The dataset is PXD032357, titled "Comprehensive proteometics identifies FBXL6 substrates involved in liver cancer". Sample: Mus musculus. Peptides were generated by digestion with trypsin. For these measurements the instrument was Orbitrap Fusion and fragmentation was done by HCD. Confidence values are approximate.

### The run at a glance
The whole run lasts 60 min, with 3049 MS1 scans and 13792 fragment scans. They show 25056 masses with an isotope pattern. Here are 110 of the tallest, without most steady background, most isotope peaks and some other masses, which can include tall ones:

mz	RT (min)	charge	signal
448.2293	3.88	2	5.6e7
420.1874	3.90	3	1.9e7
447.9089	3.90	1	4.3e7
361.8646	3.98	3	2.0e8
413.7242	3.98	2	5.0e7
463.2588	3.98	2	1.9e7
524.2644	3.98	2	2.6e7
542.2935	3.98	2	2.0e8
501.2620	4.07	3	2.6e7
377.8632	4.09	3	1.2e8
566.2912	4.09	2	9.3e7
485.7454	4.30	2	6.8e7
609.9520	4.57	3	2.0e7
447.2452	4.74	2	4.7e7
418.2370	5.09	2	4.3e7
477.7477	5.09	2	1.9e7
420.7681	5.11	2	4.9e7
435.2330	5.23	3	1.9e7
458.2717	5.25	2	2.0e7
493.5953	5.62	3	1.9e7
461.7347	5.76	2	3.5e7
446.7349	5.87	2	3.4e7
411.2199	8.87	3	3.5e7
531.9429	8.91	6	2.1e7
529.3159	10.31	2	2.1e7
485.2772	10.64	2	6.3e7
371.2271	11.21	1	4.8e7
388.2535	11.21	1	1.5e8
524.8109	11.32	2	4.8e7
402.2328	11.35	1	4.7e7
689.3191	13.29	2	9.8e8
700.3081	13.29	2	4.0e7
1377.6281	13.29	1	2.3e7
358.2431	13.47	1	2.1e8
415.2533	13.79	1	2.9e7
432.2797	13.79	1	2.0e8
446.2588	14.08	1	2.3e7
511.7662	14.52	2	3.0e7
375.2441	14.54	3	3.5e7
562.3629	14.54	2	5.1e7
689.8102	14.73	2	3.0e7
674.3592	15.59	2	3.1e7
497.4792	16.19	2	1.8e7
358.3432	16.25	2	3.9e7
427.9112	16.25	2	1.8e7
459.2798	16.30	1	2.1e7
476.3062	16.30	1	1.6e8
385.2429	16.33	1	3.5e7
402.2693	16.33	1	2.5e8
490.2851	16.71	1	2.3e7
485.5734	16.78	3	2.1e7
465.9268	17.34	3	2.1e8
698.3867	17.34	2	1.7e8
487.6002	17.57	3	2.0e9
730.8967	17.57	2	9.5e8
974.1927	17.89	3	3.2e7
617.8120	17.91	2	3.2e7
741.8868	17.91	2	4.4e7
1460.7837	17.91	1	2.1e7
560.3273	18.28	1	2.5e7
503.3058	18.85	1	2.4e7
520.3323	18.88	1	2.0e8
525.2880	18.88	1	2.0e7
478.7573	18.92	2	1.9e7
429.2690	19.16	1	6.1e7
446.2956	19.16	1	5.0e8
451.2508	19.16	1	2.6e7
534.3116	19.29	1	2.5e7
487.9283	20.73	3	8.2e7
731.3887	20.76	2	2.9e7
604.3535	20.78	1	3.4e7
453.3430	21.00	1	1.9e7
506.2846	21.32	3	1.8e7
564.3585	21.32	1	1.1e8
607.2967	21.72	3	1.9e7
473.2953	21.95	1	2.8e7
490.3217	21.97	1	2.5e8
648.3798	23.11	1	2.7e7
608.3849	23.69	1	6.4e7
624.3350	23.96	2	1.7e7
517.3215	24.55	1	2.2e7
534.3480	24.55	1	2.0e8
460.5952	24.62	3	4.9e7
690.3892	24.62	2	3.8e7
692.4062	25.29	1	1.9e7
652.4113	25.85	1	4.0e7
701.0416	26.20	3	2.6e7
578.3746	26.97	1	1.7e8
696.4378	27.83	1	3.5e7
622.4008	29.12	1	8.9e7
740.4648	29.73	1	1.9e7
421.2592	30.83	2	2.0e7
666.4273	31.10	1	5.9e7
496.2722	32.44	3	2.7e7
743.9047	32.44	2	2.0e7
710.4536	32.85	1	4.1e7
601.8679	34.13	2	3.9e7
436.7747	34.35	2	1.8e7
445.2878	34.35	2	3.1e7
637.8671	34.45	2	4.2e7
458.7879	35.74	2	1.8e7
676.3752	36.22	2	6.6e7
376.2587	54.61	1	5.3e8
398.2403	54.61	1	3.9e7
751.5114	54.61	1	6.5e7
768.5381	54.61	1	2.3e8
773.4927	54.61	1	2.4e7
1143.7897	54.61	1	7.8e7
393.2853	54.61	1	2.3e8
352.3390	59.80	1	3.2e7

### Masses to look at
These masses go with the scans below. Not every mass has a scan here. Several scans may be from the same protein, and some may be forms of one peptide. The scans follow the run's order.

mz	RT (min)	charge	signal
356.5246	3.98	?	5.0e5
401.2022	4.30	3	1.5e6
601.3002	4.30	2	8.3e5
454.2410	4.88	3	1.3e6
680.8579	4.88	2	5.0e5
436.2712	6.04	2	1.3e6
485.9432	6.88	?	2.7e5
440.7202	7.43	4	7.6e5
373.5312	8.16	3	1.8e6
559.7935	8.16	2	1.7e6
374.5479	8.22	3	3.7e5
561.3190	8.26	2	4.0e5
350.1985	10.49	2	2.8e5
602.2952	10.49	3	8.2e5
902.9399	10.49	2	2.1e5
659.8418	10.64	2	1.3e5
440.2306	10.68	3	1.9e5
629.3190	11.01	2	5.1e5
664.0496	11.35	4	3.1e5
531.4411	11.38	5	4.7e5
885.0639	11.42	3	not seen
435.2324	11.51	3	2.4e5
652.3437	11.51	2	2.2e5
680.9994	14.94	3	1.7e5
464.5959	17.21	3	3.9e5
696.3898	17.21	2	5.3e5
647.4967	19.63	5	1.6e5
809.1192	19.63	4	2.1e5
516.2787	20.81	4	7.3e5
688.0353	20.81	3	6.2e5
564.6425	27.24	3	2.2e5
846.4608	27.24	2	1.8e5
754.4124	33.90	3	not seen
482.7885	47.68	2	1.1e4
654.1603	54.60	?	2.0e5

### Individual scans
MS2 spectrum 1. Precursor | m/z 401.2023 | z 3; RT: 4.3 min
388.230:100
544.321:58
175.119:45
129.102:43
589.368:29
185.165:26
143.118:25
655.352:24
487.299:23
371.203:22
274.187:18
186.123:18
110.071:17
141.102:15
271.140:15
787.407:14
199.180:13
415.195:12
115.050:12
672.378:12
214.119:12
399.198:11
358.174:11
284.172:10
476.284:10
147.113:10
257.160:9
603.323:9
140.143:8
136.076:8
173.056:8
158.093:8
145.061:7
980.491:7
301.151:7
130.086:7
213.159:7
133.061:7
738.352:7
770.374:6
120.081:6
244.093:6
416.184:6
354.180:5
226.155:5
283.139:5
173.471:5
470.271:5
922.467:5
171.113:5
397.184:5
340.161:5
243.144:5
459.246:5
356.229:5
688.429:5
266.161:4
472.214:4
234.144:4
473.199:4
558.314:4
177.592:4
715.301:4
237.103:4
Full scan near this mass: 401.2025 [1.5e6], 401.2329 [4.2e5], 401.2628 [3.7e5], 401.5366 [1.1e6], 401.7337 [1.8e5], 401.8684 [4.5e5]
Explained peaks:
388.230 → y3
544.321 → y5
175.119 → y1
655.352 → y6-17
487.299 → y4
371.203 → y3-17
274.187 → y2
186.123 → int VN-28
271.140 → int GVN
787.407 → y7
415.195 → b3
672.378 → y6
214.119 → int VN
399.198 → int QGVN
358.174 → int K(gg)D
257.160 → y2-17
173.056 → b2
158.093 → y1-17
145.061 → a2
770.374 → y7-17
244.093 → int DQ
470.271 → y4-17
397.184 → b3-18
715.301 → b6
Call: DGK(gg)DQGVNVR
Conf.: very high, 99%
Close rivals: none
Source protein: Epsin-1 (Epn1, Q80VP1) (or a close relative)

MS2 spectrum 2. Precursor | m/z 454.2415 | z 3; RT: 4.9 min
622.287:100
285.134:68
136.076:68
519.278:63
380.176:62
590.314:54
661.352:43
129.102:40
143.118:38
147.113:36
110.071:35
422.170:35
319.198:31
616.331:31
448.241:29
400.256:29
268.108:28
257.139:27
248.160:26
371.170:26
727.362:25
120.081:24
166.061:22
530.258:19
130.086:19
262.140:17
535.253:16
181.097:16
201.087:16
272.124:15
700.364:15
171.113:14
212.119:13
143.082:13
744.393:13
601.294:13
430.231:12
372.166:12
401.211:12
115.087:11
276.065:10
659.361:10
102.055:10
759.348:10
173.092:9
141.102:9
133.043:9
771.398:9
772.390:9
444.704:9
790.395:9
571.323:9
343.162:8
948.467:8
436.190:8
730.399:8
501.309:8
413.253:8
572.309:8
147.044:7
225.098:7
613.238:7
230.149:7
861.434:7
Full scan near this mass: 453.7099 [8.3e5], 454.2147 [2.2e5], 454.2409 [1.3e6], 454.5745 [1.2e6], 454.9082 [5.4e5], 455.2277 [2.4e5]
Explained peaks:
519.278 → y5
590.314 → y6
661.352 → y7
129.102 → y1-18
143.118 → a2
147.113 → y1
319.198 → y3
448.241 → y4
248.160 → y2
530.258 → int K(gg)SAE
130.086 → y1-17
272.124 → int AEA
700.364 → b6
171.113 → b2
430.231 → y4-18
102.055 → immonium E
771.398 → b7
772.390 → y8-18
790.395 → y8
571.323 → b5
343.162 → int AEAA
948.467 → y10
413.253 → b3
572.309 → y6-18
230.149 → y2-18
861.434 → y9
Call: AVK(gg)SAEAAAEATK
Conf.: very high, 99%
Close rivals: none
Source protein: Triokinase/FMN cyclase (Tkfc, Q8VC30)

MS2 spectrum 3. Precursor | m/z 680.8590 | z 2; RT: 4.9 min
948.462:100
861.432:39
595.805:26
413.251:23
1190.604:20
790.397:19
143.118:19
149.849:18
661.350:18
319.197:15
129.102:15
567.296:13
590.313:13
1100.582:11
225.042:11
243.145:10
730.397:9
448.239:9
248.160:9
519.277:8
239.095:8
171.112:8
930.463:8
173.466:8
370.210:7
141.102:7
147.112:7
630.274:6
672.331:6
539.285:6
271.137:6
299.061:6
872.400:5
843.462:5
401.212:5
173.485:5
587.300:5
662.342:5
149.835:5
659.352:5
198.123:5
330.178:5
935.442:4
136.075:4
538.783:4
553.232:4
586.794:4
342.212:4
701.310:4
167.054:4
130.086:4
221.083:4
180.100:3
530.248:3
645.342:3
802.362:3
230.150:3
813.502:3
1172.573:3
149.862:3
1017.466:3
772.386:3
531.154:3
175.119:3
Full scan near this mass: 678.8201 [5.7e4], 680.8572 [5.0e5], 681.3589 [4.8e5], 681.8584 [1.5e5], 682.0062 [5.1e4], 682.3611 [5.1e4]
Same neutral mass as scan 2, in a different charge state and at about the same time. Recurring here: scan 2's y3, y4, y5, y6, y7, y8, y9 and y10.
Explained peaks:
948.462 → y10
861.432 → y9
595.805 → y11^2
413.251 → b3
1190.604 → y11
790.397 → y8
143.118 → a2
661.350 → y7
319.197 → y3
129.102 → y1-18
590.313 → y6
448.239 → y4
248.160 → y2
519.277 → y5
171.112 → b2
930.463 → y10-18
147.112 → y1
401.212 → int K(gg)SA
587.300 → y11-18^2 iso1
330.178 → int K(gg)S
586.794 → y11-18^2
342.212 → int VK(gg)
130.086 → y1-17
645.342 → y12^2
230.150 → y2-18
772.386 → y8-18
Call: AVK(gg)SAEAAAEATK
Conf.: very high, 99%
Close rivals: none
Source protein: Triokinase/FMN cyclase (Tkfc, Q8VC30)

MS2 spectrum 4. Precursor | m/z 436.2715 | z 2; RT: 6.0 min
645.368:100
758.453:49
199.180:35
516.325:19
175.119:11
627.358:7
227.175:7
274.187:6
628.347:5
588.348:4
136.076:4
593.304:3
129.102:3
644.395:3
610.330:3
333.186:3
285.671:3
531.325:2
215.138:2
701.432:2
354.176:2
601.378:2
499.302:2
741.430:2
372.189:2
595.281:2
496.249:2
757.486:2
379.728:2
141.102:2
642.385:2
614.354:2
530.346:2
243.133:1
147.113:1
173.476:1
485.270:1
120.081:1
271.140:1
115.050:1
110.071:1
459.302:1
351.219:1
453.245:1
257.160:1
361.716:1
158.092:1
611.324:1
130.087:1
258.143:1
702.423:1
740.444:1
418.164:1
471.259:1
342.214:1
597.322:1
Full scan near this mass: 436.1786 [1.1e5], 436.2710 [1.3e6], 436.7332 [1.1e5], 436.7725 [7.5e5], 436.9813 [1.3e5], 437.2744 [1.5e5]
Explained peaks:
645.368 → y6
758.453 → y7
199.180 → a2
516.325 → y5
627.358 → y6-18
227.175 → b2
628.347 → y6-17
129.102 → y1-18
215.138 → int LE-28
499.302 → y5-17
741.430 → y7-17
379.728 → y7^2
243.133 → int LE
147.113 → y1
459.302 → y4
130.087 → y1-17
740.444 → y7-18
Call: LLEGRGVK
Conf.: high, 95%
Close rivals: none
Source protein: Triokinase/FMN cyclase (Tkfc, Q8VC30)

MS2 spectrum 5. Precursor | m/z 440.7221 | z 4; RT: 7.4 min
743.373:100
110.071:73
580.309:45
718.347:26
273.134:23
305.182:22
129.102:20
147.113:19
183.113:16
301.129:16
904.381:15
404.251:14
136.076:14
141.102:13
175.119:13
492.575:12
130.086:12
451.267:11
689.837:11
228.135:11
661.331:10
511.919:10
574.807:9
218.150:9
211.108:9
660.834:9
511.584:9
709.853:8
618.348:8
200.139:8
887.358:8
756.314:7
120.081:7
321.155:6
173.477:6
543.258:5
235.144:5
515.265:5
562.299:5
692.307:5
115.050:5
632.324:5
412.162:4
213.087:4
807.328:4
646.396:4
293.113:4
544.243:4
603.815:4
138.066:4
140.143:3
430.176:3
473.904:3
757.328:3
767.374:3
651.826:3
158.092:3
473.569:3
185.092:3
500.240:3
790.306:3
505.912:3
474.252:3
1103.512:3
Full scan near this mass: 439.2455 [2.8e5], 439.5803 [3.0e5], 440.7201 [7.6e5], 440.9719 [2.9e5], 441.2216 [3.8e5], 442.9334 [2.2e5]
Explained peaks:
718.347 → y11^2
305.182 → y3
129.102 → y1-18
147.113 → y1
404.251 → y4
130.086 → y1-17
228.135 → b2
661.331 → y10^2 iso1
511.919 → y12^3 iso1
218.150 → y2
211.108 → b2-17
660.834 → y10^2
511.584 → y12^3
200.139 → a2
756.314 → int PDEREE
651.826 → y10-18^2
Call: INPDEREEMK(gg)VSAK
Conf.: very high, 99%
Close rivals: none
Source protein: Glutamate--cysteine ligase regulatory subunit (Gclm, O09172)

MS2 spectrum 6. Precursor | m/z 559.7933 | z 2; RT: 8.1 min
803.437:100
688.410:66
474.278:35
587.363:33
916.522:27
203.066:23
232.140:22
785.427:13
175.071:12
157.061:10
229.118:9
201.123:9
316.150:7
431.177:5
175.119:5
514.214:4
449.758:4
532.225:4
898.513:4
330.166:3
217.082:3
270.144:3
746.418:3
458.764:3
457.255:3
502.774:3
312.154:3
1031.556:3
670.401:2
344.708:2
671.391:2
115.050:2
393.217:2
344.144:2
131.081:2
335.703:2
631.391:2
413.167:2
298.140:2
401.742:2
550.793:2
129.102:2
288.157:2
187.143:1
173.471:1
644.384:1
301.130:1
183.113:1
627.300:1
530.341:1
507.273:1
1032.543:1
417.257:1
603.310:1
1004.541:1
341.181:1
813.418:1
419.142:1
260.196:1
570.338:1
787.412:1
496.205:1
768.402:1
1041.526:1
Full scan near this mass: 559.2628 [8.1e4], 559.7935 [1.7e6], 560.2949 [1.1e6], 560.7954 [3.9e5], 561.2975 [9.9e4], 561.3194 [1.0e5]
Explained peaks:
803.437 → y6
688.410 → y5
474.278 → y3
587.363 → y4
916.522 → y7
203.066 → b2
232.140 → y2
785.427 → y6-18
175.071 → a2
229.118 → int DL
201.123 → int DL-28
316.150 → b3
431.177 → b4
175.119 → y1
514.214 → b5-18
449.758 → y7-18^2
532.225 → b5
898.513 → y7-18
330.166 → int LDT
217.082 → int DT
458.764 → y7^2
457.255 → y3-17
312.154 → int LDT-18
1031.556 → y8
670.401 → y5-18
344.708 → y5^2
393.217 → y6-18^2
344.144 → int DLD
335.703 → y5-18^2
413.167 → b4-18
298.140 → b3-18
550.793 → parent-18^2
288.157 → a3
627.300 → b6-18
507.273 → y8-18^2
570.338 → y4-17
Call: SDLDTLK(gg)GR
Conf.: very high, 99%
Close rivals: none
Source protein: Triokinase/FMN cyclase (Tkfc, Q8VC30)

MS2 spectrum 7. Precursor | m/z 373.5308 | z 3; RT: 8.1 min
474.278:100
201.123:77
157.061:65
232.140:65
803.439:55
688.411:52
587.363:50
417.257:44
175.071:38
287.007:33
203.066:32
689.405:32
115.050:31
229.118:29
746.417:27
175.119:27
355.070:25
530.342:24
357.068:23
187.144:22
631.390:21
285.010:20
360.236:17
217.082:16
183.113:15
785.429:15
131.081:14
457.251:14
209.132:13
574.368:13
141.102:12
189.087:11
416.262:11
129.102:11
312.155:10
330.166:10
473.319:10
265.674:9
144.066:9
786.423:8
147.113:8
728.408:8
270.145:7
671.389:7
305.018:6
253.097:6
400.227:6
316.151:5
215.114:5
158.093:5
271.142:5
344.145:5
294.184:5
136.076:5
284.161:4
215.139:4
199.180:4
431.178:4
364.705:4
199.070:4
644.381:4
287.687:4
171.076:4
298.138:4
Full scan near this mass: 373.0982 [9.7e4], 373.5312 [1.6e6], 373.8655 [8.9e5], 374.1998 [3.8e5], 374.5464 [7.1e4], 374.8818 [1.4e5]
Same neutral mass as scan 6, at another charge and at about the same time. Recurring here: that scan's b3, b4, y1, y2, y3, y4, y5 and y6.
Explained peaks:
474.278 → y3
232.140 → y2
803.439 → y6
688.411 → y5
587.363 → y4
175.071 → a2
203.066 → b2
175.119 → y1
785.429 → y6-18
457.251 → y3-17
312.155 → int LDT-18
330.166 → int LDT
671.389 → y5-17
316.151 → b3
215.114 → y2-17
158.093 → y1-17
344.145 → int DLD
294.184 → y4^2
431.178 → b4
298.138 → b3-18
Call: SDLDTLK(gg)GR
Conf.: very high, 99%
Close rivals: none
Source protein: Triokinase/FMN cyclase (Tkfc, Q8VC30)

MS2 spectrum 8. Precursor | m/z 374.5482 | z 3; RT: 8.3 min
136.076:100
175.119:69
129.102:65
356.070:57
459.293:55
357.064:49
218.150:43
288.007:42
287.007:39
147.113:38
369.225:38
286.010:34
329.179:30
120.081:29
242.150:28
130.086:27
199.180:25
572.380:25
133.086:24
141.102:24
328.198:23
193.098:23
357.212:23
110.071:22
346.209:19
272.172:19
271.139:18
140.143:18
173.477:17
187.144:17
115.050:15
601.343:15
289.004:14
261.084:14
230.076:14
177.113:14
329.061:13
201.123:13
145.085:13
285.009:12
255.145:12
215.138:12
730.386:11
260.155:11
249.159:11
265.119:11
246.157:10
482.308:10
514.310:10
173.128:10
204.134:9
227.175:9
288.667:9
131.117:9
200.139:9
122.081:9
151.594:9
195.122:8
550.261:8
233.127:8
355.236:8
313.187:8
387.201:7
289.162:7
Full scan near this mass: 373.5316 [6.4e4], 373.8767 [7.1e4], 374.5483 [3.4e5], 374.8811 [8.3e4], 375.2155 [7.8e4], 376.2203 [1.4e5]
Explained peaks:
136.076 → immonium Y
129.102 → y1-18
459.293 → y4
218.150 → y2
147.113 → y1
329.179 → y3-17
130.086 → y1-17
572.380 → y5
328.198 → y3-18
346.209 → y3
201.123 → y2-17
200.139 → y2-18
550.261 → b4
355.236 → int ILQ
313.187 → int LQA
387.201 → b3
Call: SK(gg)GYILQAK
Conf.: very high, 99%
Close rivals: none
Source protein: Glutamate--cysteine ligase regulatory subunit (Gclm, O09172)

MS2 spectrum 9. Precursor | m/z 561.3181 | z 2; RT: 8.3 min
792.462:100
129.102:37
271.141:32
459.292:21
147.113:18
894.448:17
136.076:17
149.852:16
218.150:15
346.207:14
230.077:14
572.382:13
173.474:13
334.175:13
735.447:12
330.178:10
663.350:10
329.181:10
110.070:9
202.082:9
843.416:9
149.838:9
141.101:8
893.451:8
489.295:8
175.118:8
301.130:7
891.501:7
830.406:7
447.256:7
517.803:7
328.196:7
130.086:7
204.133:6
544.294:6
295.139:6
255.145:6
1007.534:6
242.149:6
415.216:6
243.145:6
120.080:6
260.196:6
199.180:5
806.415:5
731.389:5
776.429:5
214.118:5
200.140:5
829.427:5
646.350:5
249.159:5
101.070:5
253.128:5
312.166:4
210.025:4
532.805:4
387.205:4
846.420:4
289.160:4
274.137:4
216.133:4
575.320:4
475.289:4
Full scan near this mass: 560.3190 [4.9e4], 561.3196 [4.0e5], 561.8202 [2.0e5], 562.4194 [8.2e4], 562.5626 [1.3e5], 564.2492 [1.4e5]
The same neutral mass as scan 8, in a different charge state and at about the same time. Shared peaks include scan 8's b3, y1, y2, y3, y4 and y5.
Explained peaks:
792.462 → y7
129.102 → y1-18
459.292 → y4
147.113 → y1
136.076 → immonium Y
218.150 → y2
346.207 → y3
572.382 → y5
334.175 → int GYI
735.447 → y6
330.178 → b2
663.350 → b5
329.181 → y3-17
517.803 → y8^2
328.196 → y3-18
130.086 → y1-17
242.149 → int LQ
776.429 → b6
200.140 → y2-18
101.070 → immonium Q
312.166 → b2-18
387.205 → b3
Call: SK(gg)GYILQAK
Conf.: very high, 99%
Close rivals: none
Source protein: Glutamate--cysteine ligase regulatory subunit (Gclm, O09172)

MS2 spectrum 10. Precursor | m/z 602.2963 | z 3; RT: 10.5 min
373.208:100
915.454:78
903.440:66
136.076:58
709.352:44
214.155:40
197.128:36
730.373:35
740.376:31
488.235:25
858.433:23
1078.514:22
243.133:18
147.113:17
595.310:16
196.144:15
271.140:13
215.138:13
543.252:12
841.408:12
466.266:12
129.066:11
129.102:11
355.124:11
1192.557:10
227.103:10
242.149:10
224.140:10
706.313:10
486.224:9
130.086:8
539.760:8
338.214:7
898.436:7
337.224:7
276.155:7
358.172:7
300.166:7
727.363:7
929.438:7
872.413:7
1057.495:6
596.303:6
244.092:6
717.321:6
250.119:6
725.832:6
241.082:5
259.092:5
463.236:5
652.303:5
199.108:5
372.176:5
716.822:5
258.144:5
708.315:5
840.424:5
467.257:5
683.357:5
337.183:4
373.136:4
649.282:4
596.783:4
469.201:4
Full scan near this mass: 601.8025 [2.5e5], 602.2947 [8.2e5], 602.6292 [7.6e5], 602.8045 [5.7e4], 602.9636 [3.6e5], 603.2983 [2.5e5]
Explained peaks:
373.208 → y3
915.454 → y7
136.076 → immonium Y
709.352 → b6-18
214.155 → a2
730.373 → y5
488.235 → y4
858.433 → y6
1078.514 → y8
243.133 → int LE
147.113 → y1
595.310 → b5-18
215.138 → int LE-28
543.252 → int GQK(gg)D
841.408 → y6-17
466.266 → b4-18
129.102 → y1-18
355.124 → int EEN-18
1192.557 → y9
227.103 → int PE
242.149 → b2
224.140 → b2-18
130.086 → y1-17
539.760 → y8^2
337.224 → b3-18
276.155 → y2
358.172 → int K(gg)D
727.363 → b6
929.438 → b8-18
872.413 → b7-18
1057.495 → b9-18
244.092 → int EN
717.321 → y11-18^2 iso1
725.832 → y11^2
241.082 → int EE-18
259.092 → int EE
652.303 → y10-18^2
199.108 → int PE-28
372.176 → int LEE
716.822 → y11-18^2
258.144 → y2-18
840.424 → y6-18
373.136 → int EEN
596.783 → y9^2
Call: QILEENYGQK(gg)DPEK
Conf.: very high, 99%
Close rivals: none
Source protein: Farnesyl pyrophosphate synthase (Fdps, Q920E5)

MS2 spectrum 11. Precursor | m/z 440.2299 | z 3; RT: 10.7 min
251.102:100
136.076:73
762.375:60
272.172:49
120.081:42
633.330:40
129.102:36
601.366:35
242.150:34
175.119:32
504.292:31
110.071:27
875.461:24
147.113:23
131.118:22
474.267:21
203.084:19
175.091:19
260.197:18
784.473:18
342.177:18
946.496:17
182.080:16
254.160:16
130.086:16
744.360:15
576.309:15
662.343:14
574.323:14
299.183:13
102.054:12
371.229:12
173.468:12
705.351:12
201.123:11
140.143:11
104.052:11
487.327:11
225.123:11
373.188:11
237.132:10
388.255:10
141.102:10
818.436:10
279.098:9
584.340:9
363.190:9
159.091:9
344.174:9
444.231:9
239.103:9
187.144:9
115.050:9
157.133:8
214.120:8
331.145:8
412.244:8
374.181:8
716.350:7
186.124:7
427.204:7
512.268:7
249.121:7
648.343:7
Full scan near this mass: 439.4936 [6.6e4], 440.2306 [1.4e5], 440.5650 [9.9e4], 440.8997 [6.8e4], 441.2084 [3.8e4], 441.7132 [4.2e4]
Explained peaks:
762.375 → y5
633.330 → y4
242.150 → b2
175.119 → y1
504.292 → y3
875.461 → y6
946.496 → y7
744.360 → y5-18
102.054 → immonium E
104.052 → immonium M
225.123 → b2-17
373.188 → b3
444.231 → b4
331.145 → int QMA
427.204 → b4-17
Call: LQMAIEESK(gg)R
Conf.: very high, 99%
Close rivals: none
Source protein: Epsin-1 (Epn1, Q80VP1)

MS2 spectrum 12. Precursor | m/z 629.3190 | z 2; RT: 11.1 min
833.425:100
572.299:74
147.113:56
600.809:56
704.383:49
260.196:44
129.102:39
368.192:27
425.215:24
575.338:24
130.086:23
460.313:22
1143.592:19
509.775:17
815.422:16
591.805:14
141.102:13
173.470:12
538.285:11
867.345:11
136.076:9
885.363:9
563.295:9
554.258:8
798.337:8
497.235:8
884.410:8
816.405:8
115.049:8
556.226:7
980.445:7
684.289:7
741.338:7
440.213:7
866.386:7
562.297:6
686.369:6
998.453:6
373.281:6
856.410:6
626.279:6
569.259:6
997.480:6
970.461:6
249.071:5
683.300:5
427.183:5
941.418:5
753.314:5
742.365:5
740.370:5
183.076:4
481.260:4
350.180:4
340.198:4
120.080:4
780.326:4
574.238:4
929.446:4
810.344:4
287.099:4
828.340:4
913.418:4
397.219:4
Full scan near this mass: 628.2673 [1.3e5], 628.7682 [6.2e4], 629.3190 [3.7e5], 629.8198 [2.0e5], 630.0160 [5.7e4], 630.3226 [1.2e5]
Explained peaks:
833.425 → y7
147.113 → y1
704.383 → y6
260.196 → y2
129.102 → y1-18
425.215 → b3
575.338 → y5
130.086 → y1-17
460.313 → y4
815.422 → y7-18
538.285 → y8^2
867.345 → b7-18
885.363 → b7
554.258 → b4
816.405 → y7-17
686.369 → y6-18
373.281 → y3
683.300 → b5
183.076 → b2
397.219 → a3
Call: (pyro)-QAK(gg)EEDSIIK
Conf.: very high, 99%
Close rivals: none
Source protein: Solute carrier family 22, member 30 (Slc22a30, Q96LX3)

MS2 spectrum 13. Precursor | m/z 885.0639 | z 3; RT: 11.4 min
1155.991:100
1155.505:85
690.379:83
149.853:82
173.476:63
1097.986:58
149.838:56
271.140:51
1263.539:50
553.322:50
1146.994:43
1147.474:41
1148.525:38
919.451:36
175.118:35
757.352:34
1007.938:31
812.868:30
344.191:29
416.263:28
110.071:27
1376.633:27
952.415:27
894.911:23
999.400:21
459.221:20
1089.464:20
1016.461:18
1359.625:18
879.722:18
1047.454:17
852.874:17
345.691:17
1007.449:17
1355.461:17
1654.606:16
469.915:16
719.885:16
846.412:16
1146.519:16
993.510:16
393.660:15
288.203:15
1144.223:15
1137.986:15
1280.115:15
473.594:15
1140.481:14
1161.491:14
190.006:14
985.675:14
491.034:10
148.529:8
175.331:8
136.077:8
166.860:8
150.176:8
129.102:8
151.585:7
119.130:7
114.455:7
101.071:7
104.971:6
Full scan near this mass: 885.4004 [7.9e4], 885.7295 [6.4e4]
Explained peaks:
1155.505 → y18^2
690.379 → y5
1097.986 → y17^2
1263.539 → y10
553.322 → y4
1146.994 → y18-17^2
1148.525 → y9
919.451 → y7
175.118 → y1
757.352 → y12^2
1007.938 → y16-17^2
812.868 → y13-17^2
344.191 → b2
416.263 → y3
110.071 → immonium H
1376.633 → y11
952.415 → y15^2
894.911 → y14^2
459.221 → b3
1089.464 → y17-17^2
1016.461 → y16^2
1359.625 → y11-17
345.691 → y5^2
1007.449 → y16-18^2
288.203 → y2
1140.481 → b8
136.077 → immonium Y
101.071 → immonium Q
Call: TK(gg)DYQDFQHLDNDNDHHQLR
Conf.: very high, 99%
Close rivals: none
Source protein: Asialoglycoprotein receptor 1 (Asgr1, P34927)

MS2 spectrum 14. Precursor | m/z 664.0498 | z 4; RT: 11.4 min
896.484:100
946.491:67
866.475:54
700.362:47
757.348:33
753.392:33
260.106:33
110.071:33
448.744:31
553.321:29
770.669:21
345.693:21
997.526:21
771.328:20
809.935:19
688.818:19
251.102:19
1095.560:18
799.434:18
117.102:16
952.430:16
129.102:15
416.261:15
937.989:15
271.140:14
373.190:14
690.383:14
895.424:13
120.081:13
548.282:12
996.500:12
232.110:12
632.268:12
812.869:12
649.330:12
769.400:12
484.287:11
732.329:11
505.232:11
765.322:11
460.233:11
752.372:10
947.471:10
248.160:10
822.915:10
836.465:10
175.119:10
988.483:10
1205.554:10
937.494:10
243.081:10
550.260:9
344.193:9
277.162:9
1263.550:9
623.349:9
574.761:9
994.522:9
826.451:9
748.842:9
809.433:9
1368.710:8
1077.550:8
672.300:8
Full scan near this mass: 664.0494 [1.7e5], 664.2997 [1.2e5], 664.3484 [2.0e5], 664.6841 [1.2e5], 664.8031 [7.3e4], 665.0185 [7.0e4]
The same neutral mass as scan 13, at another charge and at about the same time. Recurring here: scan 13's y1, y3, y4, y5, y5^2, y10, y12^2 and y15^2.
Explained peaks:
757.348 → y12^2
110.071 → immonium H
553.321 → y4
770.669 → y18^3
345.693 → y5^2
688.818 → y11^2
952.430 → y15^2
416.261 → y3
690.383 → y5
120.081 → immonium F
632.268 → y10^2
812.869 → y13-17^2
732.329 → y17^3
505.232 → y12^3
460.233 → y7^2
175.119 → y1
344.193 → b2
277.162 → y4^2
1263.550 → y10
574.761 → y9^2
748.842 → y12-17^2
Call: TK(gg)DYQDFQHLDNDNDHHQLR
Conf.: very high, 99%
Close rivals: none
Source protein: Asialoglycoprotein receptor 1 (Asgr1, P34927)

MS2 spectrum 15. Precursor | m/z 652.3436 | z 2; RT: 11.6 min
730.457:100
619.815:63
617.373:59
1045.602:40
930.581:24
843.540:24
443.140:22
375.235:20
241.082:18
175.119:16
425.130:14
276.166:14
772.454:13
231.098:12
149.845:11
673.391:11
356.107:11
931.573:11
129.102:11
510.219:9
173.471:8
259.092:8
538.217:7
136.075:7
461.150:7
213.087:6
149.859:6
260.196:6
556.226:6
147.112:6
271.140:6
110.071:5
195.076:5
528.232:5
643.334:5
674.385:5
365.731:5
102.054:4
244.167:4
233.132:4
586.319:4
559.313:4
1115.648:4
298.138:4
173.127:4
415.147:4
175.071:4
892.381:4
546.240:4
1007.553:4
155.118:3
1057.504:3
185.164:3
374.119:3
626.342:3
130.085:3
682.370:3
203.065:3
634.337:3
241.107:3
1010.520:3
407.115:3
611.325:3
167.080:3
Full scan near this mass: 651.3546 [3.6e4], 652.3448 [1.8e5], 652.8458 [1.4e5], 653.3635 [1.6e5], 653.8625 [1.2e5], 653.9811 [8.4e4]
Explained peaks:
730.457 → y5
617.373 → y4
1045.602 → y8
930.581 → y7
843.540 → y6
443.140 → b4-18
375.235 → y3
241.082 → b2-18
175.119 → y1
276.166 → y2
231.098 → a2
356.107 → b3-18
259.092 → b2
461.150 → b4
556.226 → b5-18
643.334 → parent-18^2
365.731 → y5^2
102.054 → a1
175.071 → int DS-28
374.119 → b3
203.065 → int DS
1010.520 → b8-18
Call: EEDSIIK(gg)VTR
Conf.: very high, 99%
Close rivals: none
Source protein: Solute carrier family 22, member 30 (Slc22a30, Q96LX3)

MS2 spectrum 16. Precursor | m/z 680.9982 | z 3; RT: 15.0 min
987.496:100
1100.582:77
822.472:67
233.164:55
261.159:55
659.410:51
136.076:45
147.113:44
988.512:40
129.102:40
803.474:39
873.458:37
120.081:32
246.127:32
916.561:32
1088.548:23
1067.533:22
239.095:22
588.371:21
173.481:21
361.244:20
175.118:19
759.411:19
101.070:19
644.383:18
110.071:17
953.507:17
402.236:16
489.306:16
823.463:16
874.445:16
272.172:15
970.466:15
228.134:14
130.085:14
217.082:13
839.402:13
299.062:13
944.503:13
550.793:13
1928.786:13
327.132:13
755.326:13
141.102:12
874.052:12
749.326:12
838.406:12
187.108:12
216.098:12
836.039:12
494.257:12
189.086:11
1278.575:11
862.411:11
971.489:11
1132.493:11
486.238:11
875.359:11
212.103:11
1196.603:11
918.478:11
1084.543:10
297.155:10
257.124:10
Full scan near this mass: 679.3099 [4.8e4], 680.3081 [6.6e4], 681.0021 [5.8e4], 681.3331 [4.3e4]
Explained peaks:
822.472 → y7
659.410 → y6
136.076 → immonium Y
147.113 → y1
129.102 → y1-18
588.371 → y5
361.244 → y3
101.070 → immonium Q
953.507 → y8
489.306 → y4
130.085 → y1-17
187.108 → b2
1196.603 → y10
297.155 → b3-18
Call: VSQQC(cam)K(gg)ENMYAVQTLK
Conf.: very high, 99%
Close rivals: none
Source protein: Epsin-1 (Epn1, Q80VP1)

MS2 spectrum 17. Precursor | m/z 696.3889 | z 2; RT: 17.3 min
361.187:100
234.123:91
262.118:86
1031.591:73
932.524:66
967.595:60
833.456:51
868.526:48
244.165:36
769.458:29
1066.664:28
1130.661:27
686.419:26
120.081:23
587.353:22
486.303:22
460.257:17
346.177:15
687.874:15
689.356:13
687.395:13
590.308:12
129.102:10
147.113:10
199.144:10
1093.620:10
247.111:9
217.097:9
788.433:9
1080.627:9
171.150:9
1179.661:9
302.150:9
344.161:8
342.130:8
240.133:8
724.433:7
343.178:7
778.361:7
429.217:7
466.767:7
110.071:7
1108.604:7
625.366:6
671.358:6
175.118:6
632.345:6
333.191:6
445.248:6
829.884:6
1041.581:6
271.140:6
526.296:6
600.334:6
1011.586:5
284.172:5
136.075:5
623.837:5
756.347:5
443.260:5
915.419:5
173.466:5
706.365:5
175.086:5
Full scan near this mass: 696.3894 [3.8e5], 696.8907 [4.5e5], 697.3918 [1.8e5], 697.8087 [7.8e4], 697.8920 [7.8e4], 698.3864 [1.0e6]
Explained peaks:
361.187 → b3
234.123 → a2
262.118 → b2
1031.591 → y8
932.524 → y7
967.595 → y8-64
833.456 → y6
868.526 → y7-64
244.165 → y2
769.458 → y6-64
1066.664 → y9-64
1130.661 → y9
686.419 → y5
120.081 → immonium F
587.353 → y4
486.303 → y3
460.257 → b4
346.177 → int VVM(ox)
687.874 → parent-17^2
129.102 → y1-18
147.113 → y1
199.144 → int VV
247.111 → int VM(ox)
171.150 → int VV-28
344.161 → b3-17
343.178 → b3-18
466.767 → y7^2
333.191 → a3
445.248 → int VVVM(ox)
443.260 → int VTK(gg)
706.365 → b6
Call: NFVVVM(ox)VTK(gg)PK
Conf.: very high, 99%
Close rivals: none
Source protein: UV excision repair protein RAD23 homolog B (Rad23b, P54728)

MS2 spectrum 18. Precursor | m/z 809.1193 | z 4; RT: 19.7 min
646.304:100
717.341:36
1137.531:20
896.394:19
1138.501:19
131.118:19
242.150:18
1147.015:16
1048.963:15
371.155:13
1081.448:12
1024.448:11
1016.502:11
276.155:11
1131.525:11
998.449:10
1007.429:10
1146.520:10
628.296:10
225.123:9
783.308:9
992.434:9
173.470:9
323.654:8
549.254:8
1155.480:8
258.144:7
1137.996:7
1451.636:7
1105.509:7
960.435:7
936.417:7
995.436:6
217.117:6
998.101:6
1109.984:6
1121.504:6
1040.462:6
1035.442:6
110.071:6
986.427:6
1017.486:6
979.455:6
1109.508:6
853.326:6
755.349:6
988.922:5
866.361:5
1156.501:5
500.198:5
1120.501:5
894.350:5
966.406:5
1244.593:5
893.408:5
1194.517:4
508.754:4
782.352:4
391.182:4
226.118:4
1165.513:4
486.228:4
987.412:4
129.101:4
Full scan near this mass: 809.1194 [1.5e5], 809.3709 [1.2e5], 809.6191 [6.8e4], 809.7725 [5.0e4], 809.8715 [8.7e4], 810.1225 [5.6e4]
Explained peaks:
646.304 → y6
717.341 → y7
1137.531 → b10
1138.501 → b20^2 iso1
242.150 → b2
1048.963 → y18^2
371.155 → int PGTD
1024.448 → b9
1016.502 → y9
276.155 → y2
1131.525 → y10
1007.429 → b9-17
628.296 → y6-18
225.123 → b2-17
323.654 → y6^2
549.254 → y5
258.144 → y2-18
1137.996 → b20^2
1105.509 → y19^2
936.417 → y16^2
995.436 → b17^2
998.101 → y26^3
1121.504 → b10-17 iso1
1040.462 → y18-17^2
110.071 → immonium H
986.427 → b17-18^2
1109.508 → b19^2
500.198 → int PGTDE
1120.501 → b10-17
1244.593 → y11
893.408 → b8
508.754 → y9^2
391.182 → y3
226.118 → int PQ
486.228 → int DGK(gg)A
129.101 → y1-18
Call: LQNGDLDHMIPQHC(cam)NSELDGK(gg)APGTDEK
Conf.: very high, 99%
Close rivals: none
Source protein: Metal cation symporter ZIP14 (Slc39a14, Q75N73)

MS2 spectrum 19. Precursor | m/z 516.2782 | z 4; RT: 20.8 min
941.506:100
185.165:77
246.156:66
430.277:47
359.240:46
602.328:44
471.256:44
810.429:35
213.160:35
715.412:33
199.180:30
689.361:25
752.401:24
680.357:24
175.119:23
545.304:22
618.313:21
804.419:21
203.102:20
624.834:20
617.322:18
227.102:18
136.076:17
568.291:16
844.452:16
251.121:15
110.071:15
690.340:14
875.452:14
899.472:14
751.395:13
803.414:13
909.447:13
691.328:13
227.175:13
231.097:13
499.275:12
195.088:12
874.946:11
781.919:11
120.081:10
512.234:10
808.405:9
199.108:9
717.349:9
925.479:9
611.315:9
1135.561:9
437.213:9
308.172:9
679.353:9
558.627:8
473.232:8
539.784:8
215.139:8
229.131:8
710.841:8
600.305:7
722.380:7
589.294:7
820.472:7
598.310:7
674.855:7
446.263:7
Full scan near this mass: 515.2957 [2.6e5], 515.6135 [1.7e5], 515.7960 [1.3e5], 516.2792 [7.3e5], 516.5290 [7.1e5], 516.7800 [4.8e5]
Explained peaks:
941.506 → y9
185.165 → a2
246.156 → y2
430.277 → y4
359.240 → y3
602.328 → y6
471.256 → y9^2
810.429 → y14^2
213.160 → b2
715.412 → y7
689.361 → y13^2
680.357 → y13-18^2
175.119 → y1
545.304 → y5
203.102 → int TE-28
624.834 → y12^2
617.322 → y16^3
227.102 → int PE
568.291 → y11^2
844.452 → y8
110.071 → immonium H
875.452 → y15^2 iso1
231.097 → int TE
195.088 → int GH
874.946 → y15^2
512.234 → int PEIGD
808.405 → b14-17^2
199.108 → int PE-28
925.479 → y16^2
437.213 → int ELGH
308.172 → int LGH
473.232 → int TEK(gg)
539.784 → y10^2
215.139 → int LT
229.131 → y2-17
722.380 → b12-17^2
Call: VLTEK(gg)ELGHPEIGDAIAR
Conf.: very high, 99%
Close rivals: none
Source protein: Farnesyl pyrophosphate synthase (Fdps, Q920E5)

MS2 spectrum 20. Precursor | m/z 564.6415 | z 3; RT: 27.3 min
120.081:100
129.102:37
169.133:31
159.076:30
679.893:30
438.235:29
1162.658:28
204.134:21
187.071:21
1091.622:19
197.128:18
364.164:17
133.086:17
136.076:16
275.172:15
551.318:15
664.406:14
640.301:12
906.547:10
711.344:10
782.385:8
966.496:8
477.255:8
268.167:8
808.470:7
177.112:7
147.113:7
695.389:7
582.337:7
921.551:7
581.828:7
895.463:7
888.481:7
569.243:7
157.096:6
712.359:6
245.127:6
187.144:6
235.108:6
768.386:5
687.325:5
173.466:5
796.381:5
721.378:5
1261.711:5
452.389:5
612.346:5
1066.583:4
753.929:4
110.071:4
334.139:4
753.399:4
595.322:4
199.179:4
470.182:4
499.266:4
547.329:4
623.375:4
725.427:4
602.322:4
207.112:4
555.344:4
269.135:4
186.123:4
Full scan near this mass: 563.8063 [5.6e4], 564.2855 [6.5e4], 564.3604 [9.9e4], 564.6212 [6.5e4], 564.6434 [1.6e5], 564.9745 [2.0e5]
Explained peaks:
120.081 → immonium F
129.102 → y1-18
169.133 → int PV-28
159.076 → a2
679.893 → y12^2
438.235 → y4
1162.658 → y10
204.134 → y2
187.071 → b2
1091.622 → y9
197.128 → int PV
136.076 → immonium Y
275.172 → y3
551.318 → y5
664.406 → y6
906.547 → y7
268.167 → int PVA
147.113 → y1
581.828 → y10^2
245.127 → int FP
235.108 → int YA
334.139 → b3
499.266 → int AGQK(gg)
207.112 → int YA-28
186.123 → y2-18
Call: DAFPVAGQK(gg)LIYAGK
Conf.: very high, 99%
Close rivals: none
Source protein: UV excision repair protein RAD23 homolog B (Rad23b, P54728) (or a close relative)

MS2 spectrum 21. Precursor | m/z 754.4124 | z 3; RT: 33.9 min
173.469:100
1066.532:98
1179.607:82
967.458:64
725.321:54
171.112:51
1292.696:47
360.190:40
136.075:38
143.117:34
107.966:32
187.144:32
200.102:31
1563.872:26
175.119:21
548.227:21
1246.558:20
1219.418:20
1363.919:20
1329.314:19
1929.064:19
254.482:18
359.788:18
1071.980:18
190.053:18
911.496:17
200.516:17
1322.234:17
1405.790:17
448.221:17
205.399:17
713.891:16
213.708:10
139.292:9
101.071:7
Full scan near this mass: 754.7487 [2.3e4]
Explained peaks:
1066.532 → y8
1179.607 → y9
967.458 → y7
725.321 → y6
171.112 → b2
1292.696 → y10
136.075 → immonium Y
143.117 → a2
200.102 → int AQ
1563.872 → y13
175.119 → y1
1405.790 → y11
448.221 → y4
101.071 → immonium Q
Call: AVAQAGTVGTLLIVK(gg)NYTGDR
Conf.: very high, 99%
Close rivals: none
Source protein: Triokinase/FMN cyclase (Tkfc, Q8VC30)

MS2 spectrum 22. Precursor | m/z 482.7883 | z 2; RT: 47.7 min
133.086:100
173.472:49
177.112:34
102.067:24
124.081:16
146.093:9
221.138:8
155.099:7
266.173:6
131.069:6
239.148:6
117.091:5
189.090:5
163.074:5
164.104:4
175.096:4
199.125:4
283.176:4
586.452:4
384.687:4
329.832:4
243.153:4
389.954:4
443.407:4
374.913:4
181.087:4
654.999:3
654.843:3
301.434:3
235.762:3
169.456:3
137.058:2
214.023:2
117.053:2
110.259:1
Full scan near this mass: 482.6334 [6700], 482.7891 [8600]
Explained peaks: none
Call: no reliable match

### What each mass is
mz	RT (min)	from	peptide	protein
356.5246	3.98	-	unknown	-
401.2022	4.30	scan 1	DGK(gg)DQGVNVR	Epn1 (or a close relative)
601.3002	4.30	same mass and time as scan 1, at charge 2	DGK(gg)DQGVNVR	Epn1 (or a close relative)
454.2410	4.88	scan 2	AVK(gg)SAEAAAEATK	Tkfc
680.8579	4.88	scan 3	AVK(gg)SAEAAAEATK	Tkfc
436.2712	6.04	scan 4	LLEGRGVK	Tkfc
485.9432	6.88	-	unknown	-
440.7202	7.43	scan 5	INPDEREEMK(gg)VSAK	Gclm
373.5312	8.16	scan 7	SDLDTLK(gg)GR	Tkfc
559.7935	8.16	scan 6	SDLDTLK(gg)GR	Tkfc
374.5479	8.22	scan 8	SK(gg)GYILQAK	Gclm
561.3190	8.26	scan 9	SK(gg)GYILQAK	Gclm
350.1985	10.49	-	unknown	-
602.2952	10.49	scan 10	QILEENYGQK(gg)DPEK	Fdps
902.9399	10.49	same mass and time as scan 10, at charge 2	QILEENYGQK(gg)DPEK	Fdps
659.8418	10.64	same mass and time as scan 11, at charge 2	LQMAIEESK(gg)R	Epn1
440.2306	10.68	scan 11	LQMAIEESK(gg)R	Epn1
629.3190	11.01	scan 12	(pyro)-QAK(gg)EEDSIIK	Slc22a30
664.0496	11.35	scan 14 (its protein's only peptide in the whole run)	TK(gg)DYQDFQHLDNDNDHHQLR	Asgr1 (rests on one peptide)
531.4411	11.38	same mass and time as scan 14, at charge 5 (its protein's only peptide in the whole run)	TK(gg)DYQDFQHLDNDNDHHQLR	Asgr1 (rests on one peptide)
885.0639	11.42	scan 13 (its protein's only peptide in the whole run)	TK(gg)DYQDFQHLDNDNDHHQLR	Asgr1 (rests on one peptide)
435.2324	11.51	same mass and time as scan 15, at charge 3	EEDSIIK(gg)VTR	Slc22a30
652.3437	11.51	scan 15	EEDSIIK(gg)VTR	Slc22a30
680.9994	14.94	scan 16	VSQQC(cam)K(gg)ENMYAVQTLK	Epn1
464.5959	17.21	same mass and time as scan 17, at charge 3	NFVVVM(ox)VTK(gg)PK	Rad23b
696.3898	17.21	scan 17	NFVVVM(ox)VTK(gg)PK	Rad23b
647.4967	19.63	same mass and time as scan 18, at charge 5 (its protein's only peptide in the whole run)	LQNGDLDHMIPQHC(cam)NSELDGK(gg)APGTDEK	Slc39a14 (rests on one peptide)
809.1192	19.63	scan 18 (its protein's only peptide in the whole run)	LQNGDLDHMIPQHC(cam)NSELDGK(gg)APGTDEK	Slc39a14 (rests on one peptide)
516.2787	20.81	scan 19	VLTEK(gg)ELGHPEIGDAIAR	Fdps
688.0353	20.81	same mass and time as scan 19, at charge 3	VLTEK(gg)ELGHPEIGDAIAR	Fdps
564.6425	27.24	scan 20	DAFPVAGQK(gg)LIYAGK	Rad23b (or a close relative)
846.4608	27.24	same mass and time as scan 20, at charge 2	DAFPVAGQK(gg)LIYAGK	Rad23b (or a close relative)
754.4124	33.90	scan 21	AVAQAGTVGTLLIVK(gg)NYTGDR	Tkfc
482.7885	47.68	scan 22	unknown	-
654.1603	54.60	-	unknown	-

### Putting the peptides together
- Scans 1, 11 and 16: 3 peptides of Epsin-1 (Epn1, Q80VP1). These scans cover residues 92-107, 115-124 and 238-247 of its 575 residues. 1 of the peptides could also come from a close relative.
- Scans 2, 3, 4, 6, 7 and 21: 4 peptides of Triokinase/FMN cyclase (Tkfc, Q8VC30). These scans cover residues 40-48, 95-115, 287-294 and 523-535 of its 578 residues.
- Scans 5, 8 and 9: 2 peptides of Glutamate--cysteine ligase regulatory subunit (Gclm, O09172). These scans cover residues 81-94 and 262-270 of its 274 residues.
- Scans 10 and 19: 2 peptides of Farnesyl pyrophosphate synthase (Fdps, Q920E5). These scans cover residues 27-44 and 284-297 of its 353 residues.
- Scans 12 and 15: 2 peptides of Solute carrier family 22, member 30 (Slc22a30, Q96LX3). These scans cover residues 539-551 of its 552 residues.
- Scans 17 and 20: 2 peptides of UV excision repair protein RAD23 homolog B (Rad23b, P54728). These scans cover residues 37-51 and 68-78 of its 416 residues. 1 of the peptides could also come from a close relative.